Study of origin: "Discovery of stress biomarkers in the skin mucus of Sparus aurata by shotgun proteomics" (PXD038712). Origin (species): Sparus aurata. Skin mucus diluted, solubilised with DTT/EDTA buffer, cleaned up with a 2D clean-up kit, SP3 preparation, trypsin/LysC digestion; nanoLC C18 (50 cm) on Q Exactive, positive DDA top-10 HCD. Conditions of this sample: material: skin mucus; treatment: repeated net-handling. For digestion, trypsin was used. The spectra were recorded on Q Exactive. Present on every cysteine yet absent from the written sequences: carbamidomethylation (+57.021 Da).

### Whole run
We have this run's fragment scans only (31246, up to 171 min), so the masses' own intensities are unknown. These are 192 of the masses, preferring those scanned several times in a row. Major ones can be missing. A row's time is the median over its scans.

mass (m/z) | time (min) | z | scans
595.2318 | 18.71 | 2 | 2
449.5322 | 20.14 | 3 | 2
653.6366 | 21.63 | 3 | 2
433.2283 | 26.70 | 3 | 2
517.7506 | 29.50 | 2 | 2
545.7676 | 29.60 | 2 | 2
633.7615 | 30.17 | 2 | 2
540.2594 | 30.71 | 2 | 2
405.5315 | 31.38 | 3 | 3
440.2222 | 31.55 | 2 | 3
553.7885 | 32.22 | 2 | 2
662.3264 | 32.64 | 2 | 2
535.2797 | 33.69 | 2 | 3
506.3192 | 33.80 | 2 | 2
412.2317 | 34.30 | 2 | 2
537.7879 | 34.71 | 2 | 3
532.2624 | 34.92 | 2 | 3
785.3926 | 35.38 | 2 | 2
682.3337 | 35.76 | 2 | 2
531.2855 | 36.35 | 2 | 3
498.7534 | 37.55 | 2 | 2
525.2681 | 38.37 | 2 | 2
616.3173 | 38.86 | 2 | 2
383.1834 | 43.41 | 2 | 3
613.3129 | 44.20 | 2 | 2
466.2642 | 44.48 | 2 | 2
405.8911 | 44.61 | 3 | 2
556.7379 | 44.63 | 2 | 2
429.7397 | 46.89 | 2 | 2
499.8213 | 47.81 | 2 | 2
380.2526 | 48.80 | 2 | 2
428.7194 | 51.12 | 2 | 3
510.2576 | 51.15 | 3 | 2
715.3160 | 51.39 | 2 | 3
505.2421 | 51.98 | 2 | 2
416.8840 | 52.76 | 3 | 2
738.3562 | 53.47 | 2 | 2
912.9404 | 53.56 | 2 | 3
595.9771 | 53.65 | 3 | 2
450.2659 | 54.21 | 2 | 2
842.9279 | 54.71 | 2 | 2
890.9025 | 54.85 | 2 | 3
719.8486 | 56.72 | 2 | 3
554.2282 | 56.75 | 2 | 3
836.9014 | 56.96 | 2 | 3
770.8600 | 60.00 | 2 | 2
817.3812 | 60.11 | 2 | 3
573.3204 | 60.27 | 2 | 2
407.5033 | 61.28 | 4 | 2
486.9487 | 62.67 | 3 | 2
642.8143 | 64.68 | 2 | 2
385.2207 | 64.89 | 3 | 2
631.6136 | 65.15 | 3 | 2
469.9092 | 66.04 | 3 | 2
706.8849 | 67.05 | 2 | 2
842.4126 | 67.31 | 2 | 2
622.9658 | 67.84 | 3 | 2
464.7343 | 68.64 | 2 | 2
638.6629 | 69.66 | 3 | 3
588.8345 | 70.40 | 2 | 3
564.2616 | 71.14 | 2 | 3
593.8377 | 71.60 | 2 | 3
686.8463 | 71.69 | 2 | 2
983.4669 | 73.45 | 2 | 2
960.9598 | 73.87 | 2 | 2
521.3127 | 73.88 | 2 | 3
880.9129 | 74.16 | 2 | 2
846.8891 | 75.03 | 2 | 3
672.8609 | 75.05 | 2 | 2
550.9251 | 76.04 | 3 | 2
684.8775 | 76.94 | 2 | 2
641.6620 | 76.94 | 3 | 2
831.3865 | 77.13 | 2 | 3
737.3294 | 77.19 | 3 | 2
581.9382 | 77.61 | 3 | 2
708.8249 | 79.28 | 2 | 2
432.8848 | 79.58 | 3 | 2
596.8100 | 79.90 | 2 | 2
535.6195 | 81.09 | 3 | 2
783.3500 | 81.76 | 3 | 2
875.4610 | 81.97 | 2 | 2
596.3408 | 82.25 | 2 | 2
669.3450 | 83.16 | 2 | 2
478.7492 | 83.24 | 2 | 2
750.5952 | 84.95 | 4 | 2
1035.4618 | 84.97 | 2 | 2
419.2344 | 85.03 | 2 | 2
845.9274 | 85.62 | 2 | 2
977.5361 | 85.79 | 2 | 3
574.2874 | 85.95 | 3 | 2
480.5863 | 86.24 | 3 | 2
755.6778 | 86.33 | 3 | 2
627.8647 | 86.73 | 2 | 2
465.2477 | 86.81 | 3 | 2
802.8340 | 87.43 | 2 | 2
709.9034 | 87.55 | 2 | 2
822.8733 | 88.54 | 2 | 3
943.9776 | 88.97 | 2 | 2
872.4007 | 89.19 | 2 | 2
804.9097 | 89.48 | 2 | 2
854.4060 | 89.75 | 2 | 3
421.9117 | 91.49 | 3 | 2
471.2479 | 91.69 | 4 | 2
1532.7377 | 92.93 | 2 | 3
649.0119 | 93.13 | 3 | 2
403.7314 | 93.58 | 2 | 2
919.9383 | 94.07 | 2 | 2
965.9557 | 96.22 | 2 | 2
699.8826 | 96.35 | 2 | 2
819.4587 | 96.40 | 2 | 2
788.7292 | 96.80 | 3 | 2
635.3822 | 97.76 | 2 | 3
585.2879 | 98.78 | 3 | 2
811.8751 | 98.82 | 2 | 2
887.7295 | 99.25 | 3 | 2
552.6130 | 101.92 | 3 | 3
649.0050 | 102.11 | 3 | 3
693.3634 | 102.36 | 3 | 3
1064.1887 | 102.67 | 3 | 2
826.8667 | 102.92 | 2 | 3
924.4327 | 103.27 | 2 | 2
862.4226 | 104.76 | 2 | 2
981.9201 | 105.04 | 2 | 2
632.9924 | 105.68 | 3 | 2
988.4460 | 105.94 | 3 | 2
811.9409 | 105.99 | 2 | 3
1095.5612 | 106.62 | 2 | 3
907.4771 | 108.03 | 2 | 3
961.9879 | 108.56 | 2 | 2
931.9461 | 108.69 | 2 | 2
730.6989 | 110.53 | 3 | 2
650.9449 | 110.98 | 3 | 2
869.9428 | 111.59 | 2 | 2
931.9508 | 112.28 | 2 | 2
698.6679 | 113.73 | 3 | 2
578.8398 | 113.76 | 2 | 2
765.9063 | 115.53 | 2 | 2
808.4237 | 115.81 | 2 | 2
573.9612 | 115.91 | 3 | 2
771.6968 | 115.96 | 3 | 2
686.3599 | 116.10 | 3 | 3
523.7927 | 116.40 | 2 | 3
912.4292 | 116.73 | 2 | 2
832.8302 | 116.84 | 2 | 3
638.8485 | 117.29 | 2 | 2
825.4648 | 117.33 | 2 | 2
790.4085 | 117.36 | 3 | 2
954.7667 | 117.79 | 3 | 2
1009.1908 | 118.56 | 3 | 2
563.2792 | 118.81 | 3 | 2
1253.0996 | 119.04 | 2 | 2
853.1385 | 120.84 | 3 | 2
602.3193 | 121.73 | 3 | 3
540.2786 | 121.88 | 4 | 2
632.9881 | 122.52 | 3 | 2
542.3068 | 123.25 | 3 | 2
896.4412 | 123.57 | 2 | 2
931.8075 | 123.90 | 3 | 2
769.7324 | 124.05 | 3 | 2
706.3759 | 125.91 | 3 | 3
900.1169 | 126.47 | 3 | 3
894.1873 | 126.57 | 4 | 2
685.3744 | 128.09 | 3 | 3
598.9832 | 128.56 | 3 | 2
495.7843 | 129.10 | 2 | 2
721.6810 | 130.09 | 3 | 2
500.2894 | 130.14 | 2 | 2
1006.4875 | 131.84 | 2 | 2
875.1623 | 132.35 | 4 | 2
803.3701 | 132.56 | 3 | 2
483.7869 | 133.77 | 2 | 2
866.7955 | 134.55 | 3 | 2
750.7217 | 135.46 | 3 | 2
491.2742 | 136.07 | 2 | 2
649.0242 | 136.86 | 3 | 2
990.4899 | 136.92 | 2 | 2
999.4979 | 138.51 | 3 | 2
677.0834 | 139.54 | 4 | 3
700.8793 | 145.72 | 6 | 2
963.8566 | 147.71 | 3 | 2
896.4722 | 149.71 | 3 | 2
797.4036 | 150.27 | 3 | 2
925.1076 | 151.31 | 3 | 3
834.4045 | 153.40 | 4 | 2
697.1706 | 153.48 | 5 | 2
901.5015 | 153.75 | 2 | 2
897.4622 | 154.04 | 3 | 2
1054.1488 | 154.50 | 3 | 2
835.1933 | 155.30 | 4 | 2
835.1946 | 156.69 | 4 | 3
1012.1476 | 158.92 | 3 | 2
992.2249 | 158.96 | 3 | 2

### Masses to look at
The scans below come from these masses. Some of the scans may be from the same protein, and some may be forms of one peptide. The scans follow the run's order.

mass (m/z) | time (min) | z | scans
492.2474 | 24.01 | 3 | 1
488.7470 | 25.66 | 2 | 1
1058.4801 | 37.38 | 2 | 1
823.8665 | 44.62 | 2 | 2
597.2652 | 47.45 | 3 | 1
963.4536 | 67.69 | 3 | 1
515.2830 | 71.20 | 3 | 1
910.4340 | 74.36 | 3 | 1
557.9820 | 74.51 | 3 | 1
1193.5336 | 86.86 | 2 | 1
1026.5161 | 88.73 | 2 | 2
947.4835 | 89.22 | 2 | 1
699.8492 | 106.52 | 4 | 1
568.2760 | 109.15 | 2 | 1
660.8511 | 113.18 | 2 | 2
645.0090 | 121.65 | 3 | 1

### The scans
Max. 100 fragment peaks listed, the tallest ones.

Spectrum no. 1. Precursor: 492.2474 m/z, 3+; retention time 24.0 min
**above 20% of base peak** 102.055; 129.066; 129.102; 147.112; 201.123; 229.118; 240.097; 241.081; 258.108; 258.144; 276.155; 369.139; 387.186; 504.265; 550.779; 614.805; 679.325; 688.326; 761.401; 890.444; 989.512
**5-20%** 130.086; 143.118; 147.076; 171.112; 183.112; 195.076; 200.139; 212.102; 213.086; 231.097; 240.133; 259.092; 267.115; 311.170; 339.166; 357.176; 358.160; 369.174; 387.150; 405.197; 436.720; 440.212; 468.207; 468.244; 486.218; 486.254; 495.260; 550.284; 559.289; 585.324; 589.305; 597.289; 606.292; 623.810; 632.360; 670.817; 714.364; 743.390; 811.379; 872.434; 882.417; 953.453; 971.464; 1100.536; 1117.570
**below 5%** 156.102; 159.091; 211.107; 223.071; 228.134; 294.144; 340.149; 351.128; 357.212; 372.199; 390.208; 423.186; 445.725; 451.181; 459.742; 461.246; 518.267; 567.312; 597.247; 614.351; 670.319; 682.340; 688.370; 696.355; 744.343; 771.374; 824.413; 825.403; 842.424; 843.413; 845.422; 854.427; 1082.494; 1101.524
Annotated peaks: 147.112 (y(1) +K), 276.155 (y(2) +E), 405.197 (y(3) +E), 504.265 (y(4) +V), 632.360 (y(5) +K), 761.401 (y(6) +E), 890.444 (y(7) +E), 445.725 (y(7)^2), 989.512 (y(8) +V), 495.260 (y(8)^2), 1117.570 (y(9) +Q), 559.289 (y(9)^2), 623.810 (y(10)^2 +E), 688.326 (y(11)^2 +E), 229.118 (b(2) +VE), 358.160 (b(3) +E), 486.218 (b(4) +Q), 971.464 (b(8)), 129.102 (y(1)-H2O), 130.086 (y(1)-NH3), 258.144 (y(2)-H2O), 387.186 (y(3)-H2O), 486.254 (y(4)-H2O), 614.351 (y(5)-H2O), 743.390 (y(6)-H2O), 372.199 (y(6)-H2O^2), 872.434 (y(7)-H2O), 436.720 (y(7)-H2O^2), 1100.536 (y(9)-NH3), 550.284 (y(9)-H2O^2), 550.779 (y(9)-NH3^2), 614.805 (y(10)-H2O^2), 679.325 (y(11)-H2O^2), 211.107 (b(2)-H2O), 340.149 (b(3)-H2O), 468.207 (b(4)-H2O), 953.453 (b(8)-H2O), 201.123 (a(2)), 200.139 (internal QV-CO), 228.134 (internal QV), 231.097 (internal EE-CO), 240.097 (internal EQ-H2O), 241.081 (internal EE-H2O), 258.108 (internal EQ), 259.092 (internal EE), 339.166 (internal EQV-H2O), 357.176 (internal EQV), 357.212 (internal EKV), 369.139 (internal EEQ-H2O), 387.150 (internal EEQ), 102.055 (imm E)
Suggested sequence: VEEQVEEKVEEK
Confidence: 0.99
Protein: Keratin, type II cytoskeletal 8-like (LOC115583920, A0A671XHD7) (or a close relative)

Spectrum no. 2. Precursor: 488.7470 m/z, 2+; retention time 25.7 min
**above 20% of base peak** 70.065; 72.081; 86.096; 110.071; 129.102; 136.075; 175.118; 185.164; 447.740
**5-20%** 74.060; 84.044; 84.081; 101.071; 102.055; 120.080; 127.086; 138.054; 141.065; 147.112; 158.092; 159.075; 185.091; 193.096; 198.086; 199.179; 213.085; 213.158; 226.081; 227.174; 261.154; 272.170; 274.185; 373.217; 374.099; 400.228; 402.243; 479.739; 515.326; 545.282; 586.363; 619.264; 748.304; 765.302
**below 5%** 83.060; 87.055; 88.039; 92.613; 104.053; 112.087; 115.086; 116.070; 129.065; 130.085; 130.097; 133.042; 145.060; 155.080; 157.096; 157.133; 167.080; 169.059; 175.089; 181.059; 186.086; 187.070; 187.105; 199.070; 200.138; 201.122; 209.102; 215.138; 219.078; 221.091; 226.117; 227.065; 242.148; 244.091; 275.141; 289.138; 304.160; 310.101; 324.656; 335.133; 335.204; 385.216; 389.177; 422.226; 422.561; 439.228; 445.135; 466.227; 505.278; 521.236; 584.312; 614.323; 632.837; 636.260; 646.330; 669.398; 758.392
Annotated peaks: 175.118 (y(1) +R), 274.185 (y(2) +V), 402.243 (y(3) +Q), 515.326 (y(4) +L), 586.363 (y(5) +A), 244.091 (b(2) +QD), 158.092 (y(1)-NH3), 385.216 (y(3)-NH3), 669.398 (y(6)-CH4SO), 226.081 (b(2)-H2O), 227.065 (b(2)-NH3), 374.099 (b(3)-NH3), 445.135 (b(4)-NH3), 101.071 (a(1)), 479.739 (precursor-H2O^2), 72.081 (imm V), 84.044 (imm Q-NH3), 86.096 (imm L/I), 88.039 (imm D), 104.053 (imm M), 112.087 (imm R-NH3)
Suggested sequence: QDM(+15.99)ALQVR
Confidence: 0.99
Protein: Keratin, type II cytoskeletal 8-like (LOC115583920, A0A671XHD7) (or a close relative)

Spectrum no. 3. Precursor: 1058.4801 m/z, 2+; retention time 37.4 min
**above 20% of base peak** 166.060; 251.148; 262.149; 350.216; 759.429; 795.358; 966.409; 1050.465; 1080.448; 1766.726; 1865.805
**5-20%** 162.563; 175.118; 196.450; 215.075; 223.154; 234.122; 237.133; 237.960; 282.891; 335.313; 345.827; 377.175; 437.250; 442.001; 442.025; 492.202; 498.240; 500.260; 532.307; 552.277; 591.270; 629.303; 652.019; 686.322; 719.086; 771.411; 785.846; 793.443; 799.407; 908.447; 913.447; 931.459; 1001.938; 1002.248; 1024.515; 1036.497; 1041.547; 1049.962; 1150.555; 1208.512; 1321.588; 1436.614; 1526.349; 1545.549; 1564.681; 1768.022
Annotated peaks: 175.118 (y(1) +R), 262.149 (y(2) +S), 377.175 (y(3) +D), 492.202 (y(4) +D), 591.270 (y(5) +V), 966.409 (y(9)), 1080.448 (y(10) +N), 1208.512 (y(11) +Q), 1321.588 (y(12) +L), 1436.614 (y(13) +D), 1564.681 (y(14) +Q), 1766.726 (y(16) +SD), 1865.805 (y(17) +V), 1001.938 (y(18)^2 +H), 251.148 (b(2) +IH), 350.216 (b(3) +V), 437.250 (b(4) +S), 552.277 (b(5) +D), 795.358 (b(7) +QD), 908.447 (b(8) +L), 1036.497 (b(9) +Q), 1150.555 (b(10) +N), 223.154 (a(2)), 1049.962 (precursor-NH3^2), 237.133 (internal HV), 1050.465 (precursor-NH3^2+i)
Suggested sequence: IHVSDQDLQNSNSSVDDSR
Confidence: 0.99
Protein: E1 ubiquitin-activating enzyme (uba1, A0A671UQN0)

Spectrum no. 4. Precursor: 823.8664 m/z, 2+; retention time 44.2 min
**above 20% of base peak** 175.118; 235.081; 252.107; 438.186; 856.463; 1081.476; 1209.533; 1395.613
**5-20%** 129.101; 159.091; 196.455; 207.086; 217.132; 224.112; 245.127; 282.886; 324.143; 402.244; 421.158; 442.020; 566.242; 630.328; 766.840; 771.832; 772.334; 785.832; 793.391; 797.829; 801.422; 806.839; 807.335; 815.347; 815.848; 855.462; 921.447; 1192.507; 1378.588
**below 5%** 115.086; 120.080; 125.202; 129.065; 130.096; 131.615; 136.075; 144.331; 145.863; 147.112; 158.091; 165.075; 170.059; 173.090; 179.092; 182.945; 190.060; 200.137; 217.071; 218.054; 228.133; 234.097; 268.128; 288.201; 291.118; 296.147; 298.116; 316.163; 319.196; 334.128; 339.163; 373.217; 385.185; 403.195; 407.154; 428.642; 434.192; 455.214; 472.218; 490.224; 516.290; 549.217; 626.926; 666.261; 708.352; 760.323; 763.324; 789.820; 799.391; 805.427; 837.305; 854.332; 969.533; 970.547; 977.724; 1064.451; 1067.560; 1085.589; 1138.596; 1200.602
Annotated peaks: 175.118 (y(1) +R), 288.201 (y(2) +I), 402.244 (y(3) +N), 516.290 (y(4) +N), 630.328 (y(5) +N), 793.391 (y(6) +Y), 921.447 (y(7) +Q), 1081.476 (y(8) +C), 1209.533 (y(9) +Q), 1395.613 (y(10) +W), 766.840 (y(11)^2 +H), 252.107 (b(2) +NH), 438.186 (b(3) +W), 566.242 (b(4) +Q), 854.332 (b(6) +CQ), 158.091 (y(1)-NH3), 1064.451 (y(8)-NH3), 1192.507 (y(9)-NH3), 1378.588 (y(10)-NH3), 234.097 (b(2)-H2O), 235.081 (b(2)-NH3), 421.158 (b(3)-NH3), 549.217 (b(4)-NH3), 837.305 (b(6)-NH3), 224.112 (a(2)), 815.347 (precursor-NH3^2), 200.137 (internal NI-CO), 228.133 (internal NI), 296.147 (internal HW-CO), 324.143 (internal HW), 136.075 (imm Y), 159.091 (imm W), 815.848 (precursor-NH3^2+i)
Suggested sequence: NHWQCQYNNNIR
Confidence: 0.99
Protein: E1 ubiquitin-activating enzyme (uba1, A0A671UQN0)

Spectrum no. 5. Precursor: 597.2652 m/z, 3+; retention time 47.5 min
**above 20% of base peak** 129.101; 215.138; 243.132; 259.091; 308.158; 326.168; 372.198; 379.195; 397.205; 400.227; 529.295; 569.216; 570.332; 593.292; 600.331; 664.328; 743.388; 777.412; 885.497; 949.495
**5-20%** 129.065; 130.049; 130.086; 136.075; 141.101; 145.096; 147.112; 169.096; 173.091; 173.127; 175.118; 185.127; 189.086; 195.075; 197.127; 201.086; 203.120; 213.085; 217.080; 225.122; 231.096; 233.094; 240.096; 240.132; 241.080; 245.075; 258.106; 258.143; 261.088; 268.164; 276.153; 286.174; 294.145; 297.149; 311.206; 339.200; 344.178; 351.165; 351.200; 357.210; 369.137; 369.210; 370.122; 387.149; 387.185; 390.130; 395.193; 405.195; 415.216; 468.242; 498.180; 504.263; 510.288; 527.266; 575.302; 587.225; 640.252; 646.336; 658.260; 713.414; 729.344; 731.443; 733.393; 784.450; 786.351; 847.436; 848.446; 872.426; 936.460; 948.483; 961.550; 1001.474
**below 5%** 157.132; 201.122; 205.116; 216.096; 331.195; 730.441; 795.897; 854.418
Annotated peaks: 147.112 (y(1) +K), 276.153 (y(2) +E), 405.195 (y(3) +E), 504.263 (y(4) +V), 575.302 (y(5) +A), 646.336 (y(6) +A), 743.388 (y(7) +P), 372.198 (y(7)^2), 872.426 (y(8) +E), 1001.474 (y(9) +E), 259.091 (b(2) +EE), 587.225 (b(5) +EQA), 658.260 (b(6) +A), 129.101 (y(1)-H2O), 130.086 (y(1)-NH3), 258.143 (y(2)-H2O), 387.185 (y(3)-H2O), 854.418 (y(8)-H2O), 241.080 (b(2)-H2O), 370.122 (b(3)-H2O), 498.180 (b(4)-H2O), 569.216 (b(5)-H2O), 640.252 (b(6)-H2O), 231.096 (a(2)), 240.132 (internal PAA), 339.200 (internal PAAV), 369.137 (internal EEQ-H2O), 387.149 (internal EEQ), 390.130 (internal MEE), 468.242 (internal PAAVE)
Suggested sequence: EEEQAAMEEPAAVEEK
Confidence: 0.99
Protein: Keratin, type II cytoskeletal 8-like (LOC115583920, A0A671XHD7) (or a close relative)
Probably co-isolated: EITALAPTTM(+15.99)K/2 at m/z 596.32, with 243.132 (b(2)), 294.145 (y(2)), 344.178 (b(3)), 395.193 (y(3)), 415.216 (b(4)), 593.292 (y(5)), 664.328 (y(6)), 777.412 (y(7)), 848.446 (y(8)), 949.495 (y(9))

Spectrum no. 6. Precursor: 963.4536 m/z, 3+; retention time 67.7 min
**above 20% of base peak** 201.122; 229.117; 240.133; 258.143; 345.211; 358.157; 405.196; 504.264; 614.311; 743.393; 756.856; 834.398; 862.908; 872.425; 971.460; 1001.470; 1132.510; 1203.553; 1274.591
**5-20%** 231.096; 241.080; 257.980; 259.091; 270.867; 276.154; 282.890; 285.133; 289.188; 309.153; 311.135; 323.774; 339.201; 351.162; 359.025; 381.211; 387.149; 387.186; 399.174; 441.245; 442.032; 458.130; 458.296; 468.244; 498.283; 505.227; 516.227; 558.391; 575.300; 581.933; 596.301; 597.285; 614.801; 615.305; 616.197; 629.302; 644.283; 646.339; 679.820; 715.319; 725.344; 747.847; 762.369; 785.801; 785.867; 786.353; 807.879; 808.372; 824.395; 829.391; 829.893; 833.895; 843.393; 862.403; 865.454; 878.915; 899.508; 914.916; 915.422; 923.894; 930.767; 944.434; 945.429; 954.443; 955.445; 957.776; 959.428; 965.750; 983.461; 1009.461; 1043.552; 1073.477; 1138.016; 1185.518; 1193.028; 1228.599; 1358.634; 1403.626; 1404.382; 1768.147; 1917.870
Compared with scan 5, this peptide measures about 1098.57 Da heavier. Shared peaks include that scan's y(2), y(3), y(4), y(5), y(6), y(7), y(8) and y(9).
Annotated peaks: 276.154 (y(2) +EK), 405.196 (y(3) +E), 504.264 (y(4) +V), 575.300 (y(5) +A), 646.339 (y(6) +A), 743.393 (y(7) +P), 872.425 (y(8) +E), 1001.470 (y(9) +E), 1132.510 (y(10) +M), 1203.553 (y(11) +A), 1274.591 (y(12) +A), 1917.870 (y(17)), 959.428 (y(17)^2), 1138.016 (y(20)^2 +EEV), 229.117 (b(2) +VE), 358.157 (b(3) +E), 614.311 (b(5) +KQ), 971.460 (b(8) +EEV), 1228.599 (b(10) +KE), 614.801 (b(10)^2), 807.879 (b(13)^2 +EEQ), 843.393 (b(14)^2 +A), 878.915 (b(15)^2 +A), 944.434 (b(16)^2 +M), 1073.477 (b(18)^2 +EE), 1193.028 (b(21)^2 +PAA), 258.143 (y(2)-H2O), 387.186 (y(3)-H2O), 629.302 (y(6)-NH3), 983.461 (y(9)-H2O), 468.244 (b(4)-H2O), 596.301 (b(5)-H2O), 597.285 (b(5)-NH3), 725.344 (b(6)-H2O), 954.443 (b(8)-NH3), 834.398 (b(14)-H2O^2), 201.122 (a(2)), 957.776 (precursor-NH3^3), 231.096 (internal EE-CO), 240.133 (internal PAA), 241.080 (internal EE-H2O), 259.091 (internal EE), 339.201 (internal PAAV), 387.149 (internal QEE), 516.227 (internal KEEE), 955.445 (b(8)-NH3+i)
Suggested sequence: VEEKQEEVKEEEQAAMEEPAAVEEK
Confidence: 0.99
Protein: Keratin, type II cytoskeletal 8-like (LOC115583920, A0A671XHD7) (or a close relative)

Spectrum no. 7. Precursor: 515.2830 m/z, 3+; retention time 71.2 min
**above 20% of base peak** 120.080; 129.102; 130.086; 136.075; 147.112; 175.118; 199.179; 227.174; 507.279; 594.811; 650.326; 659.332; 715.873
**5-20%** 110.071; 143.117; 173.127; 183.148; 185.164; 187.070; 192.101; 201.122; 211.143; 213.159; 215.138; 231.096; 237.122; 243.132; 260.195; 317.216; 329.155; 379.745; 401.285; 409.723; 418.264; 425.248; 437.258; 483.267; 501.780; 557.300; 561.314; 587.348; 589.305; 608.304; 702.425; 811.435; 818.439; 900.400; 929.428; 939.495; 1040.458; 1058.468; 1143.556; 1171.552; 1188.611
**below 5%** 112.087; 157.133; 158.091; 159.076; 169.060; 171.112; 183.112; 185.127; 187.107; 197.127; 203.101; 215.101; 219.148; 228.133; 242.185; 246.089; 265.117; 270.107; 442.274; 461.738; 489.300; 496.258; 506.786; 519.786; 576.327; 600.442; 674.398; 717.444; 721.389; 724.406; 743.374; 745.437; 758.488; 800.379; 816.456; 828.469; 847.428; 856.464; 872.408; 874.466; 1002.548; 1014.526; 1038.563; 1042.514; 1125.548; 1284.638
Annotated peaks: 147.112 (y(1) +K), 260.195 (y(2) +I), 317.216 (y(3) +G), 418.264 (y(4) +T), 489.300 (y(5) +A), 758.488 (y(7) +RL), 379.745 (y(7)^2), 437.258 (y(8)^2 +D), 1002.548 (y(9) +E), 501.780 (y(9)^2), 1188.611 (y(11) +GE), 594.811 (y(11)^2), 659.332 (y(12)^2 +E), 715.873 (y(13)^2 +L), 227.174 (b(2) +LL), 1284.638 (b(12)), 129.102 (y(1)-H2O), 130.086 (y(1)-NH3), 242.185 (y(2)-H2O), 201.122 (y(4)-NH3^2), 557.300 (y(10)-H2O^2), 650.326 (y(12)-H2O^2), 199.179 (a(2)), 143.117 (internal GI-CO), 157.133 (internal LA-CO), 159.076 (internal TG), 169.060 (internal EG-H2O), 171.112 (internal GI), 185.127 (internal LA), 187.070 (internal EG), 215.138 (internal LE-CO), 243.132 (internal LE), 442.274 (internal RLAT), 112.087 (imm R-NH3)
Suggested sequence: LLEGEEDRLATGIK
Confidence: 0.99
Protein: Keratin, type II cytoskeletal 8-like (LOC115583920, A0A671XHD7) (or a close relative)

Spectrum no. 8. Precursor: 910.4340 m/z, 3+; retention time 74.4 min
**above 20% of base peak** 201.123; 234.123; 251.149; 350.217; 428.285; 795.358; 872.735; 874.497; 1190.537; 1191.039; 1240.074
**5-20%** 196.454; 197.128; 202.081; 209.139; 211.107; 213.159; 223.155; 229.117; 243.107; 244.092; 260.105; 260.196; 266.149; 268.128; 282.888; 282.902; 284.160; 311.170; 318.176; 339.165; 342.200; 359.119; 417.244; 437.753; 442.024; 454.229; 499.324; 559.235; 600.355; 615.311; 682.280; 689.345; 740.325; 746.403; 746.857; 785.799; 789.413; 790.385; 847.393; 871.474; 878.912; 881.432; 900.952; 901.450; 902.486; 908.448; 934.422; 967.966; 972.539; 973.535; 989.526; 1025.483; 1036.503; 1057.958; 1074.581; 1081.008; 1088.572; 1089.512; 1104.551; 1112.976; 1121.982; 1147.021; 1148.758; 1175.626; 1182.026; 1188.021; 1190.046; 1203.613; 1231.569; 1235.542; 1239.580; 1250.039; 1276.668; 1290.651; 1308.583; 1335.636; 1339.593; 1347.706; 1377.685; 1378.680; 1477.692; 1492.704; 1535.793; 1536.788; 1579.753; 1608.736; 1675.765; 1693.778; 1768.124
Relative to scan 3, the neutral mass is about 613.33 Da heavier. Recurring here: that scan's b(2), b(3), b(7), b(8) and b(9). Moved by the same mass: that scan's y(9) to 1579.753 (y(14) here), y(10) to 1693.778 (y(15) here).
Annotated peaks: 260.196 (y(2) +LK), 874.497 (y(7)), 437.753 (y(7)^2), 989.526 (y(8) +D), 1104.551 (y(9) +D), 1203.613 (y(10) +V), 1290.651 (y(11) +S), 1377.685 (y(12) +S), 689.345 (y(12)^2), 1492.704 (y(13) +N(+0.98)), 746.857 (y(13)^2), 1579.753 (y(14) +S), 790.385 (y(14)^2), 1693.778 (y(15) +N), 847.393 (y(15)^2), 967.966 (y(17)^2 +LQ), 1025.483 (y(18)^2 +D), 1089.512 (y(19)^2 +Q), 1147.021 (y(20)^2 +D), 1190.537 (y(21)^2 +S), 1240.074 (y(22)^2 +V), 872.735 (y(23)^3 +H), 251.149 (b(2) +IH), 350.217 (b(3) +V), 795.358 (b(7)), 908.448 (b(8) +L), 1036.503 (b(9) +Q), 1235.542 (b(22)^2), 1675.765 (y(15)-H2O), 1081.008 (y(19)-NH3^2), 1182.026 (y(21)-NH3^2), 1231.569 (y(22)-NH3^2), 223.155 (a(2)), 201.123 (internal DL-CO), 202.081 (internal NS), 229.117 (internal DL), 243.107 (internal QN), 244.092 (internal DQ), 359.119 (internal DQD), 1191.039 (y(21)^2+i), 1378.680 (y(12)+i)
Suggested sequence: IHVSDQDLQNSN(+0.98)SSVDDSRLEELK
Confidence: 0.99
Protein: E1 ubiquitin-activating enzyme (uba1, A0A671UQN0)

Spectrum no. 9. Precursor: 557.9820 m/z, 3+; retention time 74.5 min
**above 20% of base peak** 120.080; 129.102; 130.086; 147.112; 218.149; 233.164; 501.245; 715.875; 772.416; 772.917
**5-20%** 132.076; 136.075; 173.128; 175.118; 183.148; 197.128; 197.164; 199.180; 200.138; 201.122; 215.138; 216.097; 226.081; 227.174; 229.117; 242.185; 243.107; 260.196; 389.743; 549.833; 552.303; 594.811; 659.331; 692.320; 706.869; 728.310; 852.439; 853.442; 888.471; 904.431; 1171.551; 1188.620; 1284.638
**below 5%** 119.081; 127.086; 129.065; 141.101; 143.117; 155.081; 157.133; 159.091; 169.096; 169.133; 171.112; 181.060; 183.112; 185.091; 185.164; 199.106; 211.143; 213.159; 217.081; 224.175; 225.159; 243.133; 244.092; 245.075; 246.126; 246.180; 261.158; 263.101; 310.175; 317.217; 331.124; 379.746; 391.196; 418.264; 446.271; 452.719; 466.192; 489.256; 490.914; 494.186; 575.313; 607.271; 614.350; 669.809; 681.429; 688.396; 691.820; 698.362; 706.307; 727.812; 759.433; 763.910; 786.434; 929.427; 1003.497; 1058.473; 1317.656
Compared with scan 7, the neutral mass is about 128.10 Da heavier. Recurring here: scan 7's y(2), y(3), y(4), y(7)^2, y(11), y(11)^2, y(12)^2 and y(13)^2.
Annotated peaks: 147.112 (y(1) +K), 260.196 (y(2) +I), 317.217 (y(3) +G), 418.264 (y(4) +T), 379.746 (y(7)^2 +RLA), 1188.620 (y(11)), 594.811 (y(11)^2), 1317.656 (y(12) +E), 659.331 (y(12)^2), 715.875 (y(13)^2 +L), 772.416 (y(14)^2 +L), 242.185 (b(2) +KL), 706.869 (b(13)^2), 129.102 (y(1)-H2O), 130.086 (y(1)-NH3), 201.122 (y(4)-NH3^2), 763.910 (y(14)-NH3^2), 224.175 (b(2)-H2O), 225.159 (b(2)-NH3), 169.133 (b(3)-H2O^2), 698.362 (b(13)-NH3^2), 552.303 (precursor-NH3^3), 772.917 (y(14)^2+i)
Suggested sequence: KLLEGEEDRLATGIK
Confidence: 0.99
Protein: Keratin, type II cytoskeletal 8-like (LOC115583920, A0A671XHD7) (or a close relative)

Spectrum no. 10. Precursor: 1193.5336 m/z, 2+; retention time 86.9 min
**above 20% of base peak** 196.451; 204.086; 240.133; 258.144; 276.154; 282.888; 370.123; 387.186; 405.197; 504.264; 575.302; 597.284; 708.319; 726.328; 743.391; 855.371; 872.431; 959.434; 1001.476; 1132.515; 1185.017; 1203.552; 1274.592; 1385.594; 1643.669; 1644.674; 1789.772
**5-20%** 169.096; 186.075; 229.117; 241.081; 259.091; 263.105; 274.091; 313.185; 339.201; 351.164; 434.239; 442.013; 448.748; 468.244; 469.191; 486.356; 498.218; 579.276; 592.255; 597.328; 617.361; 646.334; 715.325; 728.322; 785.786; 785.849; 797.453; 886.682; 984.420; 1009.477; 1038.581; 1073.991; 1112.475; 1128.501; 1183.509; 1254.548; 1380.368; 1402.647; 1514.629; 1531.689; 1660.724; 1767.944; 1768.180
Relative to scan 6, this peptide measures about 502.29 Da lighter. The peaks in common include that scan's y(6), y(7), y(8), y(9), y(10), y(11), y(12) and y(17)^2. Moved by the same mass, divided by the ion's charge: that scan's b(10) to 726.328 (b(6) here), b(14)^2 to 592.255 (b(10)^2 here).
Annotated peaks: 276.154 (y(2) +EK), 405.197 (y(3) +E), 504.264 (y(4) +V), 575.302 (y(5) +A), 646.334 (y(6) +A), 743.391 (y(7) +P), 872.431 (y(8) +E), 1001.476 (y(9) +E), 1132.515 (y(10) +M), 1203.552 (y(11) +A), 1274.592 (y(12) +A), 1402.647 (y(13) +Q), 1531.689 (y(14) +E), 1660.724 (y(15) +E), 1789.772 (y(16) +E), 959.434 (y(17)^2 +K), 241.081 (b(2) +(-17.03)-QE), 370.123 (b(3) +E), 469.191 (b(4) +V), 597.284 (b(5) +K), 726.328 (b(6) +E), 855.371 (b(7) +E), 984.420 (b(8) +E), 1112.475 (b(9) +Q), 1183.509 (b(10) +A), 592.255 (b(10)^2), 1254.548 (b(11) +A), 1385.594 (b(12) +M), 1514.629 (b(13) +E), 1643.669 (b(14) +E), 258.144 (y(2)-H2O), 387.186 (y(3)-H2O), 579.276 (b(5)-H2O), 708.319 (b(6)-H2O), 1185.017 (precursor-NH3^2), 169.096 (internal PA), 229.117 (internal EV), 240.133 (internal PAA), 259.091 (internal EE), 339.201 (internal PAAV), 468.244 (internal PAAVE), 1644.674 (b(14)+i)
Suggested sequence: (-17.03)-QEEVKEEEQAAMEEPAAVEEK
Confidence: 0.99
Protein: Keratin, type II cytoskeletal 8-like (LOC115583920, A0A671XHD7) (or a close relative)

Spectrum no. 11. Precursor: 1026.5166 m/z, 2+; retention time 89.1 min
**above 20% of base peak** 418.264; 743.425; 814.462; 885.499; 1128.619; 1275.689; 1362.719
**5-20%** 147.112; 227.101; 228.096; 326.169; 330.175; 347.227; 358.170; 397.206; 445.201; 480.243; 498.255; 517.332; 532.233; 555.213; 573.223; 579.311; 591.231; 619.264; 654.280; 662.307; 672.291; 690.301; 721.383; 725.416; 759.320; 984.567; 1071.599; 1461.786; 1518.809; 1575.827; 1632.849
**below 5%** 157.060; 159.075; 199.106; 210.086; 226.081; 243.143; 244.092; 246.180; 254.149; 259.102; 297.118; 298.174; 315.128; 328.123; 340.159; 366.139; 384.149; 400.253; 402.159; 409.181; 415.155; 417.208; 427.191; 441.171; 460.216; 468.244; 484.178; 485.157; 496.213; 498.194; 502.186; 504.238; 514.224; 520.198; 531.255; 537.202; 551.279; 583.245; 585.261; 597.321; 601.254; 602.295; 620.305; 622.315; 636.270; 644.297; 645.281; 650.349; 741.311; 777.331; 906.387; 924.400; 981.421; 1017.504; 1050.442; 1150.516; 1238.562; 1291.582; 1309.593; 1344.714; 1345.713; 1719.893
Annotated peaks: 147.112 (y(1) +K), 246.180 (y(2) +V), 347.227 (y(3) +T), 418.264 (y(4) +A), 517.332 (y(5) +V), 743.425 (y(7) +PE), 814.462 (y(8) +A), 885.499 (y(9) +A), 984.567 (y(10) +V), 1071.599 (y(11) +S), 1128.619 (y(12) +G), 1275.689 (y(13) +F), 1362.719 (y(14) +S), 1461.786 (y(15) +V), 1518.809 (y(16) +G), 1575.827 (y(17) +G), 1632.849 (y(18) +G), 1719.893 (y(19) +S), 159.075 (b(2) +AS), 591.231 (b(8)), 690.301 (b(9) +V), 777.331 (b(10) +S), 924.400 (b(11) +F), 981.421 (b(12) +G), 1238.562 (b(15) +SVA), 1309.593 (b(16) +A), 400.253 (y(4)-H2O), 725.416 (y(7)-H2O), 1344.714 (y(14)-H2O), 228.096 (b(3)-H2O), 315.128 (b(4)-H2O), 402.159 (b(5)-H2O), 573.223 (b(8)-H2O), 672.291 (b(9)-H2O), 759.320 (b(10)-H2O), 906.387 (b(11)-H2O), 1050.442 (b(13)-H2O), 1291.582 (b(16)-H2O), 662.307 (a(9)), 1017.504 (precursor-H2O^2), 199.106 (internal PE-CO), 227.101 (internal PE), 259.102 (internal SGGG), 326.169 (internal PEV), 397.206 (internal APEV), 498.255 (internal PEVAT), 597.321 (internal PEVATV), 1345.713 (y(14)-H2O+i)
Suggested sequence: ASSSSGGGVSFGSVAAPEVATVK
Confidence: 0.99
Protein: Keratin, type II cytoskeletal 8-like (LOC115583920, A0A671XHD7) (or a close relative)

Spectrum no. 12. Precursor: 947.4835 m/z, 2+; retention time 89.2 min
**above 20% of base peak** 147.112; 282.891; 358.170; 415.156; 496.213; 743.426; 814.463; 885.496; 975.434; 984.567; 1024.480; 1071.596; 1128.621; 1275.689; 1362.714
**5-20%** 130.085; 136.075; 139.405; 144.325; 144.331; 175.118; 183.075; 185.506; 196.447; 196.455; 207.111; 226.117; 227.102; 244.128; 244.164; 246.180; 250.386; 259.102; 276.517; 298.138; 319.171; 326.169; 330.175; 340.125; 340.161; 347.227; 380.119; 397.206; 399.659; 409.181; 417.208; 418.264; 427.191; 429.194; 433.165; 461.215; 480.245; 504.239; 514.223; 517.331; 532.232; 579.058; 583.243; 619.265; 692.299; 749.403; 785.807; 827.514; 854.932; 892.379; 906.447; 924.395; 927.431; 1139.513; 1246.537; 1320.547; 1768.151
Relative to scan 11, this peptide measures about 158.07 Da lighter. Shared peaks include that scan's y(7), y(8), y(9), y(10), y(11), y(12), y(13) and y(14). Shifted by that mass: that scan's b(8) to 433.165 (b(6) here), b(9) to 532.232 (b(7) here), b(10) to 619.265 (b(8) here).
Annotated peaks: 147.112 (y(1) +K), 246.180 (y(2) +V), 347.227 (y(3) +T), 418.264 (y(4) +A), 517.331 (y(5) +V), 743.426 (y(7) +PE), 814.463 (y(8) +A), 885.496 (y(9) +A), 984.567 (y(10) +V), 1071.596 (y(11) +S), 1128.621 (y(12) +G), 1275.689 (y(13) +F), 1362.714 (y(14) +S), 433.165 (b(6)), 532.232 (b(7) +V), 619.265 (b(8) +S), 130.085 (y(1)-NH3), 415.156 (b(6)-H2O), 514.223 (b(7)-H2O), 892.379 (b(11)-H2O), 504.239 (a(7)), 226.117 (internal GVS-H2O), 227.102 (internal PE), 244.128 (internal GVS), 259.102 (internal SGGG), 298.138 (internal APE), 326.169 (internal PEV), 397.206 (internal APEV)
Suggested sequence: SSSGGGVSFGSVAAPEVATVK
Confidence: 0.99
Protein: Keratin, type II cytoskeletal 8-like (LOC115583920, A0A671XHD7) (or a close relative)

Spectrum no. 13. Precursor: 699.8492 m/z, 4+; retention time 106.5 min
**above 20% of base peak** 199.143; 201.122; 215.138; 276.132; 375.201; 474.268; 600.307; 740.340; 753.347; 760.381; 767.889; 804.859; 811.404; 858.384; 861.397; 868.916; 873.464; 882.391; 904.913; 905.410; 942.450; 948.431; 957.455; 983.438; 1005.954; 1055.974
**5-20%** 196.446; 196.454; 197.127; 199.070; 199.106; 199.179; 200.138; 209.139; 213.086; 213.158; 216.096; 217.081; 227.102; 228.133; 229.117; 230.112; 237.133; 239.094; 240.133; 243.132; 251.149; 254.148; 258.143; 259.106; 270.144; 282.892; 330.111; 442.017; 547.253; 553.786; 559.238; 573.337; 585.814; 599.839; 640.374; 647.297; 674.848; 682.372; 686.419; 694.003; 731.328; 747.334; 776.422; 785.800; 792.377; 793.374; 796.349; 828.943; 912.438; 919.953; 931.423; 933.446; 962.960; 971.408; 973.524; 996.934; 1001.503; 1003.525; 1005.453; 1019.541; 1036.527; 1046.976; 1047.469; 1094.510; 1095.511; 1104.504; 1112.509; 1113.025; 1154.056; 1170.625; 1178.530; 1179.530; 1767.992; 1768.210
Annotated peaks: 559.238 (y(4)), 858.384 (y(7) +GEL), 957.455 (y(8) +V), 1094.510 (y(9) +H), 740.340 (y(12)^2 +EQQ), 804.859 (y(13)^2 +E), 861.397 (y(14)^2 +L), 904.913 (y(15)^2 +S), 948.431 (y(16)^2 +S), 1005.453 (y(17)^2 +N), 1055.974 (y(18)^2 +T), 1112.509 (y(19)^2 +L), 276.132 (b(2) +FQ), 375.201 (b(3) +V), 474.268 (b(4) +V), 573.337 (b(5) +V), 686.419 (b(6) +L), 731.328 (y(12)-H2O^2), 796.349 (y(13)-NH3^2), 996.934 (y(17)-NH3^2), 1046.976 (y(18)-H2O^2), 1047.469 (y(18)-NH3^2), 259.106 (b(2)-NH3), 905.410 (y(15)^2+i), 1005.954 (y(17)^2+i), 1095.511 (y(9)+i)
Suggested sequence: FQVVVLTNSSLEEQQHVGELCHSR
Confidence: 0.99
Protein: E1 ubiquitin-activating enzyme (uba1, A0A671UQN0)

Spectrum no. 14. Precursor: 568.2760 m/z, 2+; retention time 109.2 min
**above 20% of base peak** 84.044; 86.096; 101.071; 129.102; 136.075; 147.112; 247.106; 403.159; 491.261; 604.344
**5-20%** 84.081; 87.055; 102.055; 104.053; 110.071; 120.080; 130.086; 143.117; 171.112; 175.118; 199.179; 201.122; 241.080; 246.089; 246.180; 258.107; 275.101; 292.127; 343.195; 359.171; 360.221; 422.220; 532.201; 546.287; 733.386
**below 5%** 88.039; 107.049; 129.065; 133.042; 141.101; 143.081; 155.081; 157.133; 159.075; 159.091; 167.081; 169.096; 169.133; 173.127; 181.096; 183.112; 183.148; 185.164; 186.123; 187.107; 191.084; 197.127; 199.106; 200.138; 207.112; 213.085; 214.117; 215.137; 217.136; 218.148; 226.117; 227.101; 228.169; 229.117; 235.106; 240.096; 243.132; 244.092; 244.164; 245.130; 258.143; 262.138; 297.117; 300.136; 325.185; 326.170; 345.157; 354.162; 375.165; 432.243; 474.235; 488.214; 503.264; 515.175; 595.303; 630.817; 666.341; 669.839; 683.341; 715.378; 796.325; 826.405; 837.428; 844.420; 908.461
Annotated peaks: 147.112 (y(1) +K), 246.180 (y(2) +V), 360.221 (y(3) +N), 491.261 (y(4) +M), 604.344 (y(5) +L), 733.386 (y(6) +E), 275.101 (b(2) +(-17.03)-QY), 403.159 (b(3) +Q), 532.201 (b(4) +E), 129.102 (y(1)-H2O), 130.086 (y(1)-NH3), 228.169 (y(2)-H2O), 343.195 (y(3)-NH3), 474.235 (y(4)-NH3), 715.378 (y(6)-H2O), 844.420 (y(7)-NH3), 422.220 (y(7)-H2O^2), 515.175 (b(4)-NH3), 84.044 (a(1)), 247.106 (a(2)), 375.165 (a(3)), 186.123 (internal NV-CO), 214.117 (internal NV), 215.137 (internal EL-CO), 217.136 (internal LM-CO), 240.096 (internal QE-H2O), 243.132 (internal EL), 245.130 (internal LM), 246.089 (internal MN), 258.107 (internal QE), 292.127 (internal YQ), 345.157 (internal MNV), 359.171 (internal LMN), 488.214 (internal ELMN), 84.081 (imm K-NH3), 86.096 (imm L/I), 87.055 (imm N), 101.071 (imm Q), 102.055 (imm E), 104.053 (imm M), 136.075 (imm Y)
Suggested sequence: (-17.03)-QYQELMNVK
Confidence: 0.99
Protein: Keratin, type II cytoskeletal 8-like (LOC115583920, A0A671XHD7) (or a close relative)

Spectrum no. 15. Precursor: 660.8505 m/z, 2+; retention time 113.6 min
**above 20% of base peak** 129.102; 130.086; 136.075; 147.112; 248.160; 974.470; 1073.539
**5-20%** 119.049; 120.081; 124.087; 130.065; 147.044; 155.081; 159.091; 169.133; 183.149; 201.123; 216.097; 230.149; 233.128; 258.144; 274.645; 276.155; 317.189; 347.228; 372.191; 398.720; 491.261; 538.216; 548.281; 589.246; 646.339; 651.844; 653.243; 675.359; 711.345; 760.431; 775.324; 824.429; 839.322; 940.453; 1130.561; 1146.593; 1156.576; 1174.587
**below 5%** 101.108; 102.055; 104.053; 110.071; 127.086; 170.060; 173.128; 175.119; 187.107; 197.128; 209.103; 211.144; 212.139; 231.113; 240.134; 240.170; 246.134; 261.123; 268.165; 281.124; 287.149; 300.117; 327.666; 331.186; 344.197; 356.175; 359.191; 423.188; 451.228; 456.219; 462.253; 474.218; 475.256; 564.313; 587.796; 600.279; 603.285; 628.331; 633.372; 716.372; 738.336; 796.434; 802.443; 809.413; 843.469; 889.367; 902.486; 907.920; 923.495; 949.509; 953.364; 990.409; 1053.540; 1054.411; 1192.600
Annotated peaks: 147.112 (y(1) +K), 248.160 (y(2) +T), 347.228 (y(3) +V), 462.253 (y(4) +D), 646.339 (y(6) +PS), 802.443 (y(7) +R), 949.509 (y(8) +F), 475.256 (y(8)^2), 372.191 (b(3) +(-17.03)-QFL), 675.359 (b(5) +FR), 974.470 (b(8) +PSD), 1073.539 (b(9) +V), 1174.587 (b(10) +T), 587.796 (b(10)^2), 129.102 (y(1)-H2O), 130.086 (y(1)-NH3), 230.149 (y(2)-H2O), 628.331 (y(6)-H2O), 1156.576 (b(10)-H2O), 231.113 (a(2)), 344.197 (a(3)), 1146.593 (a(10)), 651.844 (precursor-H2O^2), 173.128 (internal VT-CO), 201.123 (internal VT), 300.117 (internal PSD), 456.219 (internal RPSD), 101.108 (imm K), 120.081 (imm F)
Suggested sequence: (-17.03)-QFLFRPSDVTK
Confidence: 0.99
Protein: E1 ubiquitin-activating enzyme (uba1, A0A671UQN0)

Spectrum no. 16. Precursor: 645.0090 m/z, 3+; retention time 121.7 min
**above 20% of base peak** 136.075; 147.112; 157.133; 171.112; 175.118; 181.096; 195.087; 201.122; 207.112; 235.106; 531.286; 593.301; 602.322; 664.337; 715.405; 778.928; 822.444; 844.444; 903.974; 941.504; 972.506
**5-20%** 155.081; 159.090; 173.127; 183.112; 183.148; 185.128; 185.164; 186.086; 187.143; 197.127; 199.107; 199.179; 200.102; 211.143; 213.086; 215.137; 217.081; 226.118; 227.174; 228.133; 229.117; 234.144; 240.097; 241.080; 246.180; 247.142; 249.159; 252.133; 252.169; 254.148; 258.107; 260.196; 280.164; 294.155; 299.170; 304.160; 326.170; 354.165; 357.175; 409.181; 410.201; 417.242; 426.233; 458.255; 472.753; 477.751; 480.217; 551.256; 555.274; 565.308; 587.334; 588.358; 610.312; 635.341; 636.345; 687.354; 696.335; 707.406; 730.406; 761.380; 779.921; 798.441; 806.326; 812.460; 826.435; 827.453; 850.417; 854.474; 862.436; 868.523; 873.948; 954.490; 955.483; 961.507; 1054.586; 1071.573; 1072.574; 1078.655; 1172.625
Annotated peaks: 175.118 (y(1) +R), 304.160 (y(2) +E), 417.242 (y(3) +L), 531.286 (y(4) +N), 602.322 (y(5) +A), 715.405 (y(6) +L), 844.444 (y(7) +E), 972.506 (y(8) +Q), 1071.573 (y(9) +V), 1172.625 (y(10) +T), 635.341 (y(11)^2 +P), 195.087 (b(2) +GH), 294.155 (b(3) +V), 409.181 (b(4) +D), 480.217 (b(5) +A), 593.301 (b(6) +L), 664.337 (b(7) +A), 862.436 (b(9) +PT), 961.507 (b(10) +V), 826.435 (y(7)-H2O), 954.490 (y(8)-H2O), 955.483 (y(8)-NH3), 477.751 (y(8)-H2O^2), 565.308 (a(6)), 636.345 (a(7)), 299.170 (internal LAN), 357.175 (internal VQE), 426.233 (internal PTVQ), 555.274 (internal PTVQE), 1072.574 (y(9)+i)
Suggested sequence: GHVDALAPTVQELANLER
Confidence: 0.99
Protein: ATP-dependent RNA helicase (DDX1, A0A671WIC3)

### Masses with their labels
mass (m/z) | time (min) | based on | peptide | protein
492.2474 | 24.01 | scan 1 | VEEQVEEKVEEK | Keratin, type II cytoskeletal 8-like (A0A671XHD7) (or a close relative)
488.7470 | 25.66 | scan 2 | QDM(+15.99)ALQVR | Keratin, type II cytoskeletal 8-like (A0A671XHD7) (or a close relative)
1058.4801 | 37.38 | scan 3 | IHVSDQDLQNSNSSVDDSR | uba1
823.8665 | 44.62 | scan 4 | NHWQCQYNNNIR | uba1
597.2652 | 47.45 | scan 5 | EEEQAAMEEPAAVEEK | Keratin, type II cytoskeletal 8-like (A0A671XHD7) (or a close relative)
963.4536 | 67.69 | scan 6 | VEEKQEEVKEEEQAAMEEPAAVEEK | Keratin, type II cytoskeletal 8-like (A0A671XHD7) (or a close relative)
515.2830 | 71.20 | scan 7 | LLEGEEDRLATGIK | Keratin, type II cytoskeletal 8-like (A0A671XHD7) (or a close relative)
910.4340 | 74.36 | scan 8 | IHVSDQDLQNSN(+0.98)SSVDDSRLEELK | uba1
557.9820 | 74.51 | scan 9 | KLLEGEEDRLATGIK | Keratin, type II cytoskeletal 8-like (A0A671XHD7) (or a close relative)
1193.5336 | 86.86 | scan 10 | (-17.03)-QEEVKEEEQAAMEEPAAVEEK | Keratin, type II cytoskeletal 8-like (A0A671XHD7) (or a close relative)
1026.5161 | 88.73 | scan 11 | ASSSSGGGVSFGSVAAPEVATVK | Keratin, type II cytoskeletal 8-like (A0A671XHD7) (or a close relative)
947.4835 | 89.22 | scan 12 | SSSGGGVSFGSVAAPEVATVK | Keratin, type II cytoskeletal 8-like (A0A671XHD7) (or a close relative)
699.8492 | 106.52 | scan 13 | FQVVVLTNSSLEEQQHVGELCHSR | uba1
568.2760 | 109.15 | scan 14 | (-17.03)-QYQELMNVK | Keratin, type II cytoskeletal 8-like (A0A671XHD7) (or a close relative)
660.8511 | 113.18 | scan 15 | (-17.03)-QFLFRPSDVTK | uba1
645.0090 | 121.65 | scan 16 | GHVDALAPTVQELANLER | DDX1

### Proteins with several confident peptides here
- Scans 1, 2, 5, 6, 7, 9, 10, 11, 12 and 14: 10 peptides of Keratin, type II cytoskeletal 8-like (LOC115583920, A0A671XHD7). These scans cover residues 434-450, 462-476, 510-532 and 562-598 of its 613 residues.
- Scans 3, 4, 8, 13 and 15: 5 peptides of E1 ubiquitin-activating enzyme (uba1, A0A671UQN0). These scans cover residues 192-215, 549-559, 745-756 and 840-863 of its 1090 residues.